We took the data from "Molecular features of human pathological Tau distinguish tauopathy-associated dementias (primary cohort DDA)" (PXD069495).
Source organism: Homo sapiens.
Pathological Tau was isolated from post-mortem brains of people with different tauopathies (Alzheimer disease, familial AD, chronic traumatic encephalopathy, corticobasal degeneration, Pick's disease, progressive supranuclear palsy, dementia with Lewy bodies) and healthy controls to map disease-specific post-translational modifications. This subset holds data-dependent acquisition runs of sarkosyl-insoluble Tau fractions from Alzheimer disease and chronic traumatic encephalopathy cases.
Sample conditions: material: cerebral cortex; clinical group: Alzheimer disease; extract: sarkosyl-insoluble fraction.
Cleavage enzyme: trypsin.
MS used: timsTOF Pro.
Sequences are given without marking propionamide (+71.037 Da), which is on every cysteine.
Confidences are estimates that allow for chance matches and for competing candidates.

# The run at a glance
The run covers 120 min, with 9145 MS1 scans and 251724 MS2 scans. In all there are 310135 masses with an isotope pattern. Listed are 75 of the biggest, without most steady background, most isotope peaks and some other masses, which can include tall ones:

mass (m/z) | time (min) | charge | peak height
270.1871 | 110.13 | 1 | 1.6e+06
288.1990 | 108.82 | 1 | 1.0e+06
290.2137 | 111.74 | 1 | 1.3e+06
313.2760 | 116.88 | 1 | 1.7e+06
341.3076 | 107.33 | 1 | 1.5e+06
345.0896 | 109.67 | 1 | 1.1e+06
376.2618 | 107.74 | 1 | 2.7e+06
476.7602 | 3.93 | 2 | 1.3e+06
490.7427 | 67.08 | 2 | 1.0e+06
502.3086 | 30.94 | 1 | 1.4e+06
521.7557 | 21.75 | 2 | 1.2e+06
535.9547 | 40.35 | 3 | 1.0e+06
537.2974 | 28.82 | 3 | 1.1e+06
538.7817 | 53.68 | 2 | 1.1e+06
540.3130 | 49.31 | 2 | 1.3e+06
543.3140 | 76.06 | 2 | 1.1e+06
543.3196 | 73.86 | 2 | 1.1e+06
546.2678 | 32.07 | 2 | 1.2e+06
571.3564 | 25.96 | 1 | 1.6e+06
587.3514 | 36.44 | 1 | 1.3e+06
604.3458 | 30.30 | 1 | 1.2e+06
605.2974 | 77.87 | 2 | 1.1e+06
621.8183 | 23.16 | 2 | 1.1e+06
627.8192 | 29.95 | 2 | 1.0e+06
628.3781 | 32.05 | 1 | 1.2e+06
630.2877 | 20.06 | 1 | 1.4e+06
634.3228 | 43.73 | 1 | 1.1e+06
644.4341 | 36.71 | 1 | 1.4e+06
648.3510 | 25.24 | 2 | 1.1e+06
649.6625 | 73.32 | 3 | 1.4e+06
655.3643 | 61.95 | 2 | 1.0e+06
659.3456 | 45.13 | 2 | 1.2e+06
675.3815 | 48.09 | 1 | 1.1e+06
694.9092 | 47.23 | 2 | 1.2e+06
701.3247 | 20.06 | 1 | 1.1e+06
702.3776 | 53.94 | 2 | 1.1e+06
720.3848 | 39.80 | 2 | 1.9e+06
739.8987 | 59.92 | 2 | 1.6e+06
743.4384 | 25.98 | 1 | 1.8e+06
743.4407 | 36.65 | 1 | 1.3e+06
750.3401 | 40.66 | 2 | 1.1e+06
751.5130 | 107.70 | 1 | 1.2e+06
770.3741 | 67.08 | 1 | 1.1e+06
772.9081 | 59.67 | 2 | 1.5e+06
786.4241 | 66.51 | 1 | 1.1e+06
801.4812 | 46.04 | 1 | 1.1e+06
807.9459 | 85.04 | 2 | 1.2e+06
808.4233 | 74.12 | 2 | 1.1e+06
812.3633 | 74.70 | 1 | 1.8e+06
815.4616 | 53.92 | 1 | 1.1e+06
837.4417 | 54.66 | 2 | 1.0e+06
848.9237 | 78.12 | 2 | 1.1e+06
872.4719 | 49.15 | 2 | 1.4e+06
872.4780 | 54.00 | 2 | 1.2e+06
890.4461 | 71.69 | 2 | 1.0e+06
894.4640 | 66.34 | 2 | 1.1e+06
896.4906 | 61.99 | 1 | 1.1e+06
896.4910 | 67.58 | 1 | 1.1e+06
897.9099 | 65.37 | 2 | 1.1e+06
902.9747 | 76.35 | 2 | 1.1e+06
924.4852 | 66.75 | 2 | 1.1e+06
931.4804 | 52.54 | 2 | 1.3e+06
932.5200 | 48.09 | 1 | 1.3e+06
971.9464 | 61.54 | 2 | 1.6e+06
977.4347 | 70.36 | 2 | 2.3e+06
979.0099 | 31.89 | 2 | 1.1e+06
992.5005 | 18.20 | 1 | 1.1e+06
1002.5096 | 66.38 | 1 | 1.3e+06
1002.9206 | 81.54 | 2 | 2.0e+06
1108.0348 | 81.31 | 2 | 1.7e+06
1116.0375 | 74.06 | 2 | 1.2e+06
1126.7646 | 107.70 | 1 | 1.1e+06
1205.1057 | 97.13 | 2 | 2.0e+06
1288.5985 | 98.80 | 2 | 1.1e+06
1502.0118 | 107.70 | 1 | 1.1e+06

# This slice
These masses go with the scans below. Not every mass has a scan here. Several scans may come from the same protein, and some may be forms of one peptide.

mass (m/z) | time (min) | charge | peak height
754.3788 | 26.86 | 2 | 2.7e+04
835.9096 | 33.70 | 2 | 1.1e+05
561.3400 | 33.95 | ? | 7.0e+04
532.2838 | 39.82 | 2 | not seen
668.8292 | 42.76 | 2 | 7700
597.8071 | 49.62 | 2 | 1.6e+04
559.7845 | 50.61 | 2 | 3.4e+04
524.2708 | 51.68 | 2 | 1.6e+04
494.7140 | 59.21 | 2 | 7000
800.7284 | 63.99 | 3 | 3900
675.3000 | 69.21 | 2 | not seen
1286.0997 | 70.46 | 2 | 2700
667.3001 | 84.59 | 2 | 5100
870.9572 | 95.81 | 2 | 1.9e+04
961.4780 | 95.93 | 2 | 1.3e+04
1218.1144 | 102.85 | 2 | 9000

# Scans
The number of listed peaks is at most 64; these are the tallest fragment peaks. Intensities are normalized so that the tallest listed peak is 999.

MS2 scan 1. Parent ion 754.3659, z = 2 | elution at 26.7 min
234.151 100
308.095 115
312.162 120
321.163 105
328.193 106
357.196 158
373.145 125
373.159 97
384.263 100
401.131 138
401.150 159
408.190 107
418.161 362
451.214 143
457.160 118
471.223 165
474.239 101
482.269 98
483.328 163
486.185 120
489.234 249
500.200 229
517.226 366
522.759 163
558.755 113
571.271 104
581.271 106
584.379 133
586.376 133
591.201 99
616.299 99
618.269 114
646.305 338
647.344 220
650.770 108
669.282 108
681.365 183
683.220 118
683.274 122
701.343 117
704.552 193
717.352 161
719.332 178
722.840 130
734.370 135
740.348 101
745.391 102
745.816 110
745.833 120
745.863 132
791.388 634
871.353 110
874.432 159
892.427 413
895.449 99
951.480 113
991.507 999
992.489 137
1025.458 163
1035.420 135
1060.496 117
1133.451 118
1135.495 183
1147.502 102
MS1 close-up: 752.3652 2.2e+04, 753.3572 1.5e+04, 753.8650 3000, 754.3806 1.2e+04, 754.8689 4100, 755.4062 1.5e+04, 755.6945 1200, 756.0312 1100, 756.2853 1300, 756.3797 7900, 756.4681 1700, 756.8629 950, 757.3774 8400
Peaks accounted for: b4-17 at 401.131, b4 at 418.161, a5 at 489.234, b5-17 at 500.200, b5 at 517.226, b6 at 616.299, y6 at 647.344, b7 at 717.352, y7 at 734.370, precursor-17^2+ at 745.863, y8 at 791.388, y9-18 at 874.432, y9 at 892.427, y10 at 991.507
Sequence: SNSEVVTGSGLDSQK
Match probability: 90%
Competing matches: n/a

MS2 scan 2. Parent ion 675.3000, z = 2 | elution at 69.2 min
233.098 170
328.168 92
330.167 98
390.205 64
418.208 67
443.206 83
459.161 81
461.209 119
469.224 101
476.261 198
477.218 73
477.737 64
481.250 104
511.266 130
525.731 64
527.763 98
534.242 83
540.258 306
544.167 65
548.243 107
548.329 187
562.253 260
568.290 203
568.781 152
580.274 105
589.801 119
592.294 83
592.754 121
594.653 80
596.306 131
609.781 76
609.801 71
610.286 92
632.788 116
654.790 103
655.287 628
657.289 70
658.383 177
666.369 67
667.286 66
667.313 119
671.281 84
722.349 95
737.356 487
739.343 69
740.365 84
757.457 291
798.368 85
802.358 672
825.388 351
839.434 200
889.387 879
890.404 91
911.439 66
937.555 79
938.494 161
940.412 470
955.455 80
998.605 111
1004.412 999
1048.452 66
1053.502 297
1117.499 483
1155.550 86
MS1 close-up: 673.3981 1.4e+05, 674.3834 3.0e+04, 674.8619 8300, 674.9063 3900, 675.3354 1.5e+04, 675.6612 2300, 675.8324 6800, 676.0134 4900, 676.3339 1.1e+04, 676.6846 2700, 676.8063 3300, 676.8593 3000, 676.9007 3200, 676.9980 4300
Peaks accounted for: b2 at 233.098, b3-18 at 328.168, int TLD at 330.167, b4 at 461.209, y3 at 469.224, y4-64 at 476.261, y4 at 540.258, b5 at 548.243, y10^2+ at 609.781, y10^2+ isotope at 610.286, y5 at 655.287, y6 at 802.358, y7-64 at 825.388, y7 at 889.387, y8 at 1004.412, y9-64 at 1053.502, y9 at 1117.499
Sequence: MTLDSFDAM(+15.99)FR
Match probability: 99%
Competing matches: n/a

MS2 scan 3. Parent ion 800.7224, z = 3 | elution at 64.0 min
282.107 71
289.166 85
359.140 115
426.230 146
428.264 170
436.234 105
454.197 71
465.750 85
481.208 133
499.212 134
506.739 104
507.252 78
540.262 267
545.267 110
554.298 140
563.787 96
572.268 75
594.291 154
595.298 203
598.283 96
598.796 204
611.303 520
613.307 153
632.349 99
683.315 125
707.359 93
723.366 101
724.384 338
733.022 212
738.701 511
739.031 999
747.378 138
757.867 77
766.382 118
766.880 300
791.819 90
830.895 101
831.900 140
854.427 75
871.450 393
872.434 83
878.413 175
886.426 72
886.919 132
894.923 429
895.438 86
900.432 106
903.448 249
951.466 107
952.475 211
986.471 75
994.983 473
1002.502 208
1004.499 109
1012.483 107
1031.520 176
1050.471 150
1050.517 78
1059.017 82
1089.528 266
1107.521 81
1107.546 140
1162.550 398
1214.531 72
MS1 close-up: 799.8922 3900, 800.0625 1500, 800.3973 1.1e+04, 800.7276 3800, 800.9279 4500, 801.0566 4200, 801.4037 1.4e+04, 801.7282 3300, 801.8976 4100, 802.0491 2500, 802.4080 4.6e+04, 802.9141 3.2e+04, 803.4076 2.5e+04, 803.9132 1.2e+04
Peaks accounted for: y2 at 289.166, y7^2+ at 436.234, b5-18 at 481.208, b5 at 499.212, y4 at 540.262, y9^2+ at 545.267, b6-18 at 594.291, y5 at 611.303, y6-17 at 707.359, y6 at 724.384, y13-17^2+ at 757.867, y13^2+ at 766.382, y14^2+ at 830.895, y7-17 at 854.427, y7 at 871.450, y15-17^2+ at 886.426, y15^2+ at 894.923, y16^2+ at 951.466, y17-17^2+ at 986.471, y17^2+ at 994.983, y8 at 1002.502, y18-17^2+ at 1050.517, y18^2+ at 1059.017, y9 at 1089.528, y19^2+ at 1107.546
Sequence: ADPQSIQESQNLSMFLANHNR
Match probability: 99%
Competing matches: n/a

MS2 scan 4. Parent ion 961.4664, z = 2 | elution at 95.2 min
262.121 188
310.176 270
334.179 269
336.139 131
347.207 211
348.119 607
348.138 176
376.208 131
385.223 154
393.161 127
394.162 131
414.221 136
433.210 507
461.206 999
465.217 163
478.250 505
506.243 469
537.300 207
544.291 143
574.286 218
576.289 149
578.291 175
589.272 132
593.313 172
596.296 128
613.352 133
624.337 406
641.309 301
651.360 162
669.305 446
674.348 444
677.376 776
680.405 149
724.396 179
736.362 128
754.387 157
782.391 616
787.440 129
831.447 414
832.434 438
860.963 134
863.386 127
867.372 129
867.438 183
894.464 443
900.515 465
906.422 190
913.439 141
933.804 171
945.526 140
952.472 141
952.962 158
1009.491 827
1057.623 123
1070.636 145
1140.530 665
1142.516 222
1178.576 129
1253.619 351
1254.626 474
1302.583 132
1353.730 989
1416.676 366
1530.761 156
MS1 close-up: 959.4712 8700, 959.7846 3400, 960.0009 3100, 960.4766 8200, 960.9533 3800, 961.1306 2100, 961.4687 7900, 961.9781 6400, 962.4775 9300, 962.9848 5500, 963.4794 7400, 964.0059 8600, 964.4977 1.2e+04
Peaks accounted for: int GFG at 262.121, y2 at 310.176, b3 at 336.139, b4 at 393.161, a5 at 478.250, b5 at 506.243, y4 at 537.300, y5 at 624.337, a6 at 641.309, b6 at 669.305, b7 at 782.391, y15^2+ at 867.438, y8 at 894.464, b8 at 913.439, precursor-18^2+ at 952.472, precursor-17^2+ at 952.962, y9 at 1009.491, y10 at 1140.530, y11 at 1253.619, y11 isotope at 1254.626, y12 at 1416.676
Sequence: MGFGLYLMDGNVSNIYK
Match probability: 99%
Competing matches: n/a

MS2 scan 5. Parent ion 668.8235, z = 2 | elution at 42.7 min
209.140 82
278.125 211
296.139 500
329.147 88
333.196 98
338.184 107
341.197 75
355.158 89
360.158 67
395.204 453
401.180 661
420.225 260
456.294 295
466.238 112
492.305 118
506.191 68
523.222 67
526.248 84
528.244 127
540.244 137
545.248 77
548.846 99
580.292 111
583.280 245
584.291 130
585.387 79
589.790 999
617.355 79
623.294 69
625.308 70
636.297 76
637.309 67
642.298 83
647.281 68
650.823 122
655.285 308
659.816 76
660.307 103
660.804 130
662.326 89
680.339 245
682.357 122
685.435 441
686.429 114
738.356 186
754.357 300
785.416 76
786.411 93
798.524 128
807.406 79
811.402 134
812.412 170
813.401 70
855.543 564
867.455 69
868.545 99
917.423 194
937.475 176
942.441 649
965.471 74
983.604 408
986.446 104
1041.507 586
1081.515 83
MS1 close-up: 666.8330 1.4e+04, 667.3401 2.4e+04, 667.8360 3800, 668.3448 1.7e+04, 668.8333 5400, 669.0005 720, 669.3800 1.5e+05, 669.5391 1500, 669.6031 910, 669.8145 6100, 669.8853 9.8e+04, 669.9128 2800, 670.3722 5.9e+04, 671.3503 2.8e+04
Peaks accounted for: b3-18 at 278.125, b3 at 296.139, y2 at 333.196, int VME at 360.158, b4 at 395.204, y3 at 420.225, int MEVY at 523.222, b5 at 526.248, y4 at 583.280, y9^2+ at 589.790, y10^2+ at 625.308, b6 at 655.285, precursor-18^2+ at 659.816, precursor-17^2+ at 660.307, precursor-17^2+ isotope at 660.804, y5 at 682.357, b7 at 754.357, y6 at 811.402, b8 at 917.423, y7 at 942.441, b9-18 at 986.446, y8 at 1041.507
Sequence: SAHVMEVYSWK
Match probability: 99%
Competing matches: n/a

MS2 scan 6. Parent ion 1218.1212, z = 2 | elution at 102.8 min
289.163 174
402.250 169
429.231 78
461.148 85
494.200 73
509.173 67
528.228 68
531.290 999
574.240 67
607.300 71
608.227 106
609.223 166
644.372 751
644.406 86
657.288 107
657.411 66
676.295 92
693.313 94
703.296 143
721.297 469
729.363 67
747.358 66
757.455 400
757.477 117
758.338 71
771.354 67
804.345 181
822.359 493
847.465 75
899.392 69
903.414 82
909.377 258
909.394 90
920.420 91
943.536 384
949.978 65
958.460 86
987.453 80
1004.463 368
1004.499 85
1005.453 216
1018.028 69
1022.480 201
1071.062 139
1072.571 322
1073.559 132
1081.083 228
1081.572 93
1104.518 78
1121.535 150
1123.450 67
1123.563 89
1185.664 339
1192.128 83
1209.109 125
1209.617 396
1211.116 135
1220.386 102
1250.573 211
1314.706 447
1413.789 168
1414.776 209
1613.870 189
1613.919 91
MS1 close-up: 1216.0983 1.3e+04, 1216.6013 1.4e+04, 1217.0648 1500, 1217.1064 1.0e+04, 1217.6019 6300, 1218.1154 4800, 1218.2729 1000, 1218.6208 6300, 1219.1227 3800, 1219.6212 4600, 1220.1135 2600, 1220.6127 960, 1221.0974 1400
Peaks accounted for: y2 at 289.163, y3 at 402.250, int ESED at 461.148, y4 at 531.290, b5 at 608.227, y5 at 644.372, a6 at 693.313, b6-18 at 703.296, b6 at 721.297, y6 at 757.455, b7-18 at 804.345, b7 at 822.359, b8 at 909.377, y7 at 943.536, b9-18 at 1004.463, b9 at 1022.480, y18-18^2+ at 1071.062, y8 at 1072.571, b10 at 1121.535, y9 at 1185.664, precursor-18^2+ at 1209.109, precursor-17^2+ at 1209.617, b11 at 1250.573, y10 at 1314.706, y11 at 1413.789, y13 at 1613.870
Sequence: FESEDLTSIVELEWLLEINR
Match probability: 99%
Competing matches: n/a

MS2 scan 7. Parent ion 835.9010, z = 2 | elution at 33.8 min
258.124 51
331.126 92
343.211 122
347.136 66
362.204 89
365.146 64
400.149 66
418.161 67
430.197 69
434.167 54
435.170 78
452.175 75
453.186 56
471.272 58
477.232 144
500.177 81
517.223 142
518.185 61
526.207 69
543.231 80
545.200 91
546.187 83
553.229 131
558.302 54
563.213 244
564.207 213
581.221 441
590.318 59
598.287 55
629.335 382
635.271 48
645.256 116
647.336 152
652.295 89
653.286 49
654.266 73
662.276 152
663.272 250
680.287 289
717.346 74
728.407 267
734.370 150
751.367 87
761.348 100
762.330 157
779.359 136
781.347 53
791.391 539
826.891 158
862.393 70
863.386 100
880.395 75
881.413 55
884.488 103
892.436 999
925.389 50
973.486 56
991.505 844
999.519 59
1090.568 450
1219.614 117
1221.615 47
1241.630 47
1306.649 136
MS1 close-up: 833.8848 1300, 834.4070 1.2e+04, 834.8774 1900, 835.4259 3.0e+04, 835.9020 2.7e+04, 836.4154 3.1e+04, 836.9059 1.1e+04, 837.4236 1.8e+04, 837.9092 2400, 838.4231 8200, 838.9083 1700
Compared with scan 1, this peptide measures about 163.07 Da heavier. Shared peaks include scan 1's y6, y7, y8, y9 and y10. Shifted by that mass: that scan's b4 to 581.221 (b5 here), b5 to 680.287 (b6 here), b6 to 779.359 (b7 here).
Peaks accounted for: int NSE at 331.126, b3-18 at 347.136, y3 at 362.204, b3 at 365.146, int NSEV at 430.197, b4-18 at 434.167, b4 at 452.175, y4 at 477.232, a5 at 553.229, b5-18 at 563.213, b5 at 581.221, y5 at 590.318, y6 at 647.336, a6 at 652.295, b6-18 at 662.276, b6 at 680.287, y7-17 at 717.346, y7 at 734.370, a7 at 751.367, b7-18 at 761.348, b7-17 at 762.330, b7 at 779.359, y8 at 791.391, precursor-18^2+ at 826.891, b8-18 at 862.393, b8-17 at 863.386, b8 at 880.395, y9 at 892.436, y10-18 at 973.486, y10 at 991.505, y11 at 1090.568, y12 at 1219.614, y13 at 1306.649
Sequence: YSNSEVVTGSGLDSQK
Match probability: 99%
Competing matches: n/a
Likely also present: AWGNNQDGVVASQPAR, 2+, precursor 835.40. Ions: b2 at 258.124, y3 at 343.211, b5 at 543.231, y5 at 558.302, y6 at 629.335, y7 at 728.407, y10 at 999.519, y12 at 1241.630

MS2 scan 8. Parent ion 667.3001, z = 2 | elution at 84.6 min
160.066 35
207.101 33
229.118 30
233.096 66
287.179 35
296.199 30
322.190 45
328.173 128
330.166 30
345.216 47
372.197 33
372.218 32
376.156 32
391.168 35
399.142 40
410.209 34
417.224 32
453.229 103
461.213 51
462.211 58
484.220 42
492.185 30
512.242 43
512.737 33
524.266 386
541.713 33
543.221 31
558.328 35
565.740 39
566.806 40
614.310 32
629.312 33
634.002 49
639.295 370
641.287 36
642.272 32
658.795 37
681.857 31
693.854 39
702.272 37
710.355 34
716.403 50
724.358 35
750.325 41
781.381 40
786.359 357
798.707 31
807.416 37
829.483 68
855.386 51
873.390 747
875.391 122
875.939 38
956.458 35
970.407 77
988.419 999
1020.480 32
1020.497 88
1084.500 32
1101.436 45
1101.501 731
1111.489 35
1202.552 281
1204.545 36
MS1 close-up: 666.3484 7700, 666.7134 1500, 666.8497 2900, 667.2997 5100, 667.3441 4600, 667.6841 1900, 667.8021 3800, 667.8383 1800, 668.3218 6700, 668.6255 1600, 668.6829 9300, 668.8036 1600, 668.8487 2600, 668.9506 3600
Relative to scan 2, the neutral mass is about 16.00 Da lighter. Shared peaks include scan 2's b2 and b4. Shifted by that mass: scan 2's y3 to 453.229, y4 to 524.266, y5 to 639.295, y6 to 786.359, y7 to 873.390.
Peaks accounted for: int LD at 229.118, b2 at 233.096, y2 at 322.190, b3-18 at 328.173, int TLD at 330.166, y3 at 453.229, b4 at 461.213, y4 at 524.266, y5 at 639.295, precursor-17^2+ at 658.795, y6 at 786.359, y7-18 at 855.386, y7 at 873.390, y8-18 at 970.407, y8 at 988.419, y9 at 1101.501, y10 at 1202.552
Sequence: MTLDSFDAMFR
Match probability: 99%
Competing matches: n/a

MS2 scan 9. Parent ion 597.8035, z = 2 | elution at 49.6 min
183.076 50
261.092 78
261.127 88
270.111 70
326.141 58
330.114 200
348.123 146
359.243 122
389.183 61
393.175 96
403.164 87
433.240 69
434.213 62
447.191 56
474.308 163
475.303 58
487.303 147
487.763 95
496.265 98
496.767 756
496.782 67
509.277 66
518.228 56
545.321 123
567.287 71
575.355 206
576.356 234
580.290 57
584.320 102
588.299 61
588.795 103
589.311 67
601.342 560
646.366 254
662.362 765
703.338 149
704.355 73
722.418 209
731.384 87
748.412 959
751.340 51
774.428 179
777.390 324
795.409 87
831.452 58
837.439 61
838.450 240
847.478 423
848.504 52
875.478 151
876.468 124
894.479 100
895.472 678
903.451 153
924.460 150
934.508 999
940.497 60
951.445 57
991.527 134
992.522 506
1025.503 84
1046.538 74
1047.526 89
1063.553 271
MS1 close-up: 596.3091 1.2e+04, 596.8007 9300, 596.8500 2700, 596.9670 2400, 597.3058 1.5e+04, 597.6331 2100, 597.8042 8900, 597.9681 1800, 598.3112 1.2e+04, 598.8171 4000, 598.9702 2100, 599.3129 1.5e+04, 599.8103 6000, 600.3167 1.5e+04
Peaks accounted for: b2 at 261.092, b3-18 at 330.114, b3 at 348.123, y3 at 359.243, b4 at 447.191, y4 at 487.303, y5-17 at 584.320, precursor-18^2+ at 588.795, y5 at 601.342, y6-17 at 731.384, y6 at 748.412, y7 at 847.478, y8 at 934.508, y9 at 1063.553
Sequence: MESVFNQAIR
Match probability: 99%
Competing matches: n/a

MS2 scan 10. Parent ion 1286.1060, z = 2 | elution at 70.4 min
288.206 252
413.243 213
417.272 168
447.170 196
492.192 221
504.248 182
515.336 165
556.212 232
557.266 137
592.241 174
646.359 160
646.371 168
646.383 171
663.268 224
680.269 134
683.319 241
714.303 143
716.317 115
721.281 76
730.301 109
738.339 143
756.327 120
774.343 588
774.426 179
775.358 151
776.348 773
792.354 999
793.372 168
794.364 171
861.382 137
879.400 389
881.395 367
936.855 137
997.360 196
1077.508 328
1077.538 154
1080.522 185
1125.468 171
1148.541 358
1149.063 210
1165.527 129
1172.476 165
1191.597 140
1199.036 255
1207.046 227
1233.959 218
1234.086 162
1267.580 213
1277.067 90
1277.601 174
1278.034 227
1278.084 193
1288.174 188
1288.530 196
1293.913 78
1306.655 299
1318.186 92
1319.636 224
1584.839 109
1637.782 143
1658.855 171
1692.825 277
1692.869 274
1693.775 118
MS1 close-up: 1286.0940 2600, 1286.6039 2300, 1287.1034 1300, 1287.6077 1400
Peaks accounted for: y2 at 288.206, y4 at 515.336, b5 at 592.241, y5 at 646.371, b7-18 at 774.343, y6 at 774.426, b7 at 792.354, b8-18 at 861.382, b8 at 879.400, y8 at 1077.508, y19^2+ at 1148.541, b11 at 1267.580, precursor-17^2+ at 1277.601, y13 at 1692.825
Sequence: TCTQSSISPQYNICEQMVQIR
Match probability: 99%
Competing matches: n/a

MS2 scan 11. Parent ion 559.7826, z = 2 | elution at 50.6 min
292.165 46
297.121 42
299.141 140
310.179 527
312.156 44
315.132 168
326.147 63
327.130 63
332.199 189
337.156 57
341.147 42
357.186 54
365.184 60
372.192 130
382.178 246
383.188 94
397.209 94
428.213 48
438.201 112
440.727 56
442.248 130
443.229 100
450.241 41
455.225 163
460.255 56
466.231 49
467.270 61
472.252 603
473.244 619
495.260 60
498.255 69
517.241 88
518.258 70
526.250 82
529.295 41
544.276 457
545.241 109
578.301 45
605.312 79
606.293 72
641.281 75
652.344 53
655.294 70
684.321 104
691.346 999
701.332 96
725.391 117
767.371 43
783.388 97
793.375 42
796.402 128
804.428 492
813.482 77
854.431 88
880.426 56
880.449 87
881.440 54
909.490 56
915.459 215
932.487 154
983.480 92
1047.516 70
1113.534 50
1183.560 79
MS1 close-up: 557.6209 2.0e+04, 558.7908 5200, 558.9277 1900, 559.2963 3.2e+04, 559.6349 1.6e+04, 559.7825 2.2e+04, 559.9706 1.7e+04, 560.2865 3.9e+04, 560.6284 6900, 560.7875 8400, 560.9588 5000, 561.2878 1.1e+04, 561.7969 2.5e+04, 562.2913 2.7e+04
Peaks accounted for: y2-18 at 292.165, b3-18 at 297.121, y2 at 310.179, b3 at 315.132, int IFA at 332.199, int FAY at 382.178, b4 at 428.213, int QIFA at 460.255, y3 at 473.244, int IFAY at 495.260, y4 at 544.276, int FAYY at 545.241, y5 at 691.346, y6 at 804.428, y7-17 at 915.459, y7 at 932.487, y8 at 1047.516
Sequence: ADQIFAYYK
Match probability: 99%
Competing matches: n/a

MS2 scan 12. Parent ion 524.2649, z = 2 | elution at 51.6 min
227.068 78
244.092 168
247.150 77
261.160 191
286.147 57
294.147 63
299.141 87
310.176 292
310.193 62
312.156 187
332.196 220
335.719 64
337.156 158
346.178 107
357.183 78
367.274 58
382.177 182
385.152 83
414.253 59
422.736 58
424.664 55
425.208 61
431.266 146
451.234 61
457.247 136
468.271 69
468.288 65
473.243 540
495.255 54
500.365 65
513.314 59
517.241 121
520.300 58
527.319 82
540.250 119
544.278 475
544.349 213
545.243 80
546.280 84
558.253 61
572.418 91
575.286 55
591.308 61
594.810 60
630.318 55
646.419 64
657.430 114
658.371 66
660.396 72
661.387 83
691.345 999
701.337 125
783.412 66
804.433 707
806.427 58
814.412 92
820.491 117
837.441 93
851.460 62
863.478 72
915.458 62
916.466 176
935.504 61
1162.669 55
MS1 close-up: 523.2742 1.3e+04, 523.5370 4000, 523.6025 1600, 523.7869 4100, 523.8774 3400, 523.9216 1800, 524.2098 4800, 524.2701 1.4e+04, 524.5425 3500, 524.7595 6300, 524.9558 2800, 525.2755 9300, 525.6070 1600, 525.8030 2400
Relative to scan 11, this peptide measures about 71.04 Da lighter. Recurring here: scan 11's y2, y3, y4, y5 and y6. Shifted by that mass: that scan's b3 to 244.092 (b2 here), b4 to 357.183 (b3 here).
Peaks accounted for: b2-17 at 227.068, b2 at 244.092, int IF at 261.160, y2 at 310.176, int IFA at 332.196, y5^2+ at 346.178, b3 at 357.183, int FAY at 382.177, y3 at 473.243, y4 at 544.278, int FAYY at 545.243, b5-17 at 558.253, b5 at 575.286, y5 at 691.345, y6 at 804.433, y7-17 at 915.458
Sequence: DQIFAYYK
Match probability: 99%
Competing matches: n/a

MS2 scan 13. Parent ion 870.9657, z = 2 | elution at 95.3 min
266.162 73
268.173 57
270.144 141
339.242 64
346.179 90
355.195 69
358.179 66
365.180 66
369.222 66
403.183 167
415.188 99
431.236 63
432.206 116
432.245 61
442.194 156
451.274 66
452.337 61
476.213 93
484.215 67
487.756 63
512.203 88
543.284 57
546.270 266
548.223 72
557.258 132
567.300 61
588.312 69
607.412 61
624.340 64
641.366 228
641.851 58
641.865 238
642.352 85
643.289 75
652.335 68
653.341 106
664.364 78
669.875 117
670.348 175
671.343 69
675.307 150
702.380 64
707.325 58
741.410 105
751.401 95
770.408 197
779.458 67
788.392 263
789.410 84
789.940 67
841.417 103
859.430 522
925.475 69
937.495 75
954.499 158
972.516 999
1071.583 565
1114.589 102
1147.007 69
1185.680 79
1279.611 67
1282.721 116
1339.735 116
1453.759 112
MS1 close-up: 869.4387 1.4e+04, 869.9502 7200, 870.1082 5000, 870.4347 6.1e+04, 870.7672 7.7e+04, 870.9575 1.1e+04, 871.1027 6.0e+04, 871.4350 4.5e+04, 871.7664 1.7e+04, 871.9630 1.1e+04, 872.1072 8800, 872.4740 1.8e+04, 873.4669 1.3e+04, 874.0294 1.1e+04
Peaks accounted for: y2-18 at 266.162, b3-18 at 270.144, b4 at 403.183, y3 at 431.236, b5-18 at 442.194, y4 at 546.270, b6 at 557.258, y11^2+ at 641.366, y11^2+ isotope at 641.865, b7-18 at 652.335, y12^2+ at 669.875, b7 at 670.348, y5 at 675.307, b8-18 at 751.401, y6 at 788.392, y7-18 at 841.417, y7 at 859.430, y8-18 at 954.499, y8 at 972.516, y9 at 1071.583, y13 at 1453.759
Sequence: SSLDGPIVLAIEDFHK
Match probability: 99%
Competing matches: n/a

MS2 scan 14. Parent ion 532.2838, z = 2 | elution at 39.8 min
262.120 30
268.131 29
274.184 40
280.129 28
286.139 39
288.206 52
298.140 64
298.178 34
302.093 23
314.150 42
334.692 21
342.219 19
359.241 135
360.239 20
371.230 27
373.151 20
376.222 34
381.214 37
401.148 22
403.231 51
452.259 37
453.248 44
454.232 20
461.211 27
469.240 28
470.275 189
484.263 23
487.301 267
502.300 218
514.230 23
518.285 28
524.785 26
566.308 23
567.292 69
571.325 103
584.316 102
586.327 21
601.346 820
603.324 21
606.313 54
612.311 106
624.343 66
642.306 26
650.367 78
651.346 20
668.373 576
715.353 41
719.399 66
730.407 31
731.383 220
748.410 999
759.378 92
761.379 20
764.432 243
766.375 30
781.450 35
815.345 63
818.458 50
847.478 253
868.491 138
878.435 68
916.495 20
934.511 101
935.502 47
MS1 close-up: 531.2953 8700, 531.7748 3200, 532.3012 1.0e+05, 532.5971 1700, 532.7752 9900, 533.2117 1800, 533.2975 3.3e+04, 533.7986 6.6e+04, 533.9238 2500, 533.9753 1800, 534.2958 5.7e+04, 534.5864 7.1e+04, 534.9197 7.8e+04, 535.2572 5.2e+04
Relative to scan 9, this peptide measures about 131.04 Da lighter. Shared peaks include scan 9's y3, y4, y5, y6, y7 and y8.
Peaks accounted for: int FN at 262.120, y2 at 288.206, b3-18 at 298.140, y3-17 at 342.219, y3 at 359.241, y4-17 at 470.275, y4 at 487.301, y5-17 at 584.316, y5 at 601.346, y6-17 at 731.383, y6 at 748.410, y7 at 847.478, y8-18 at 916.495, y8 at 934.511
Sequence: ESVFNQAIR
Match probability: 99%
Competing matches: n/a

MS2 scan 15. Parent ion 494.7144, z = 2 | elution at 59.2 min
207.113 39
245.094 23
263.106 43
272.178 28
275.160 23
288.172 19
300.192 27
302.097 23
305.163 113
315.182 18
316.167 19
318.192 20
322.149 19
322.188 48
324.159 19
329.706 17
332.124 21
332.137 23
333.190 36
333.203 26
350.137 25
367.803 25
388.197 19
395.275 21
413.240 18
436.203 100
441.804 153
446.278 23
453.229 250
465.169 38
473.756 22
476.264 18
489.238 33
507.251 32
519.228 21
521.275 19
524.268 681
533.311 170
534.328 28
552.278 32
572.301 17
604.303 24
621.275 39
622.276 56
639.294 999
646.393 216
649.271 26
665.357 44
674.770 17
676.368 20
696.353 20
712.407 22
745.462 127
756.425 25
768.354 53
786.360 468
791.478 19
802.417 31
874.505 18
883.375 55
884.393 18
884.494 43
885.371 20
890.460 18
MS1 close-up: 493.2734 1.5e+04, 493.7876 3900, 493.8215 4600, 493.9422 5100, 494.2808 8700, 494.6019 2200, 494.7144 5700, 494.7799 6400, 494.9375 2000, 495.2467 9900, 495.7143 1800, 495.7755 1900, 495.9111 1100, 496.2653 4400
Against scan 8, the neutral mass is about 345.17 Da lighter. Shared peaks include that scan's y2, y3, y4, y5 and y6.
Peaks accounted for: int FD at 263.106, y2-17 at 305.163, y2 at 322.188, b3-18 at 332.124, b3 at 350.137, y3-17 at 436.203, y3 at 453.229, b4 at 465.169, y4 at 524.268, y5 at 639.294, y6-18 at 768.354, y6 at 786.360
Sequence: DSFDAMFR
Match probability: 99%
Competing matches: n/a

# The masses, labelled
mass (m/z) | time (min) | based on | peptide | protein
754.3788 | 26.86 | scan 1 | SNSEVVTGSGLDSQK | CYFIP2
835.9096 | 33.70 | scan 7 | YSNSEVVTGSGLDSQK | CYFIP2
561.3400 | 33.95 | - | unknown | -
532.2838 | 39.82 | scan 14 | ESVFNQAIR | CYFIP2
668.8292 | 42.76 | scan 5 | SAHVMEVYSWK | CYFIP2 (or a close relative)
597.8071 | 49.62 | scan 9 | MESVFNQAIR | CYFIP2
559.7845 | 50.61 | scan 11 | ADQIFAYYK | CYFIP2 (or a close relative)
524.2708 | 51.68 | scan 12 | DQIFAYYK | CYFIP2 (or a close relative)
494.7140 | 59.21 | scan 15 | DSFDAMFR | CYFIP2
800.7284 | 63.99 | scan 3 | ADPQSIQESQNLSMFLANHNR | CYFIP2
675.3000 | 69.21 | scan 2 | MTLDSFDAM(+15.99)FR | CYFIP2
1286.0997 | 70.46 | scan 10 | TCTQSSISPQYNICEQMVQIR | CYFIP2
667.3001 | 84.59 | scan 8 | MTLDSFDAMFR | CYFIP2
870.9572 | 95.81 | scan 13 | SSLDGPIVLAIEDFHK | CYFIP2
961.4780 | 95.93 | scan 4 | MGFGLYLMDGNVSNIYK | CYFIP2
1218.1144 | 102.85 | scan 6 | FESEDLTSIVELEWLLEINR | CYFIP2

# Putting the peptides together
- Scans 1, 2, 3, 4, 5, 6, 7, 8, 9, 10, 11, 12, 13, 14 and 15: 14 peptides of Cytoplasmic FMR1-interacting protein 2 (CYFIP2, Q96F07). These scans cover residues 199-219, 267-283, 333-353, 366-381, 404-414, 467-476, 606-621, 731-739, 811-830 and 840-850 of its 1278 residues. 3 of the peptides could also come from a close relative.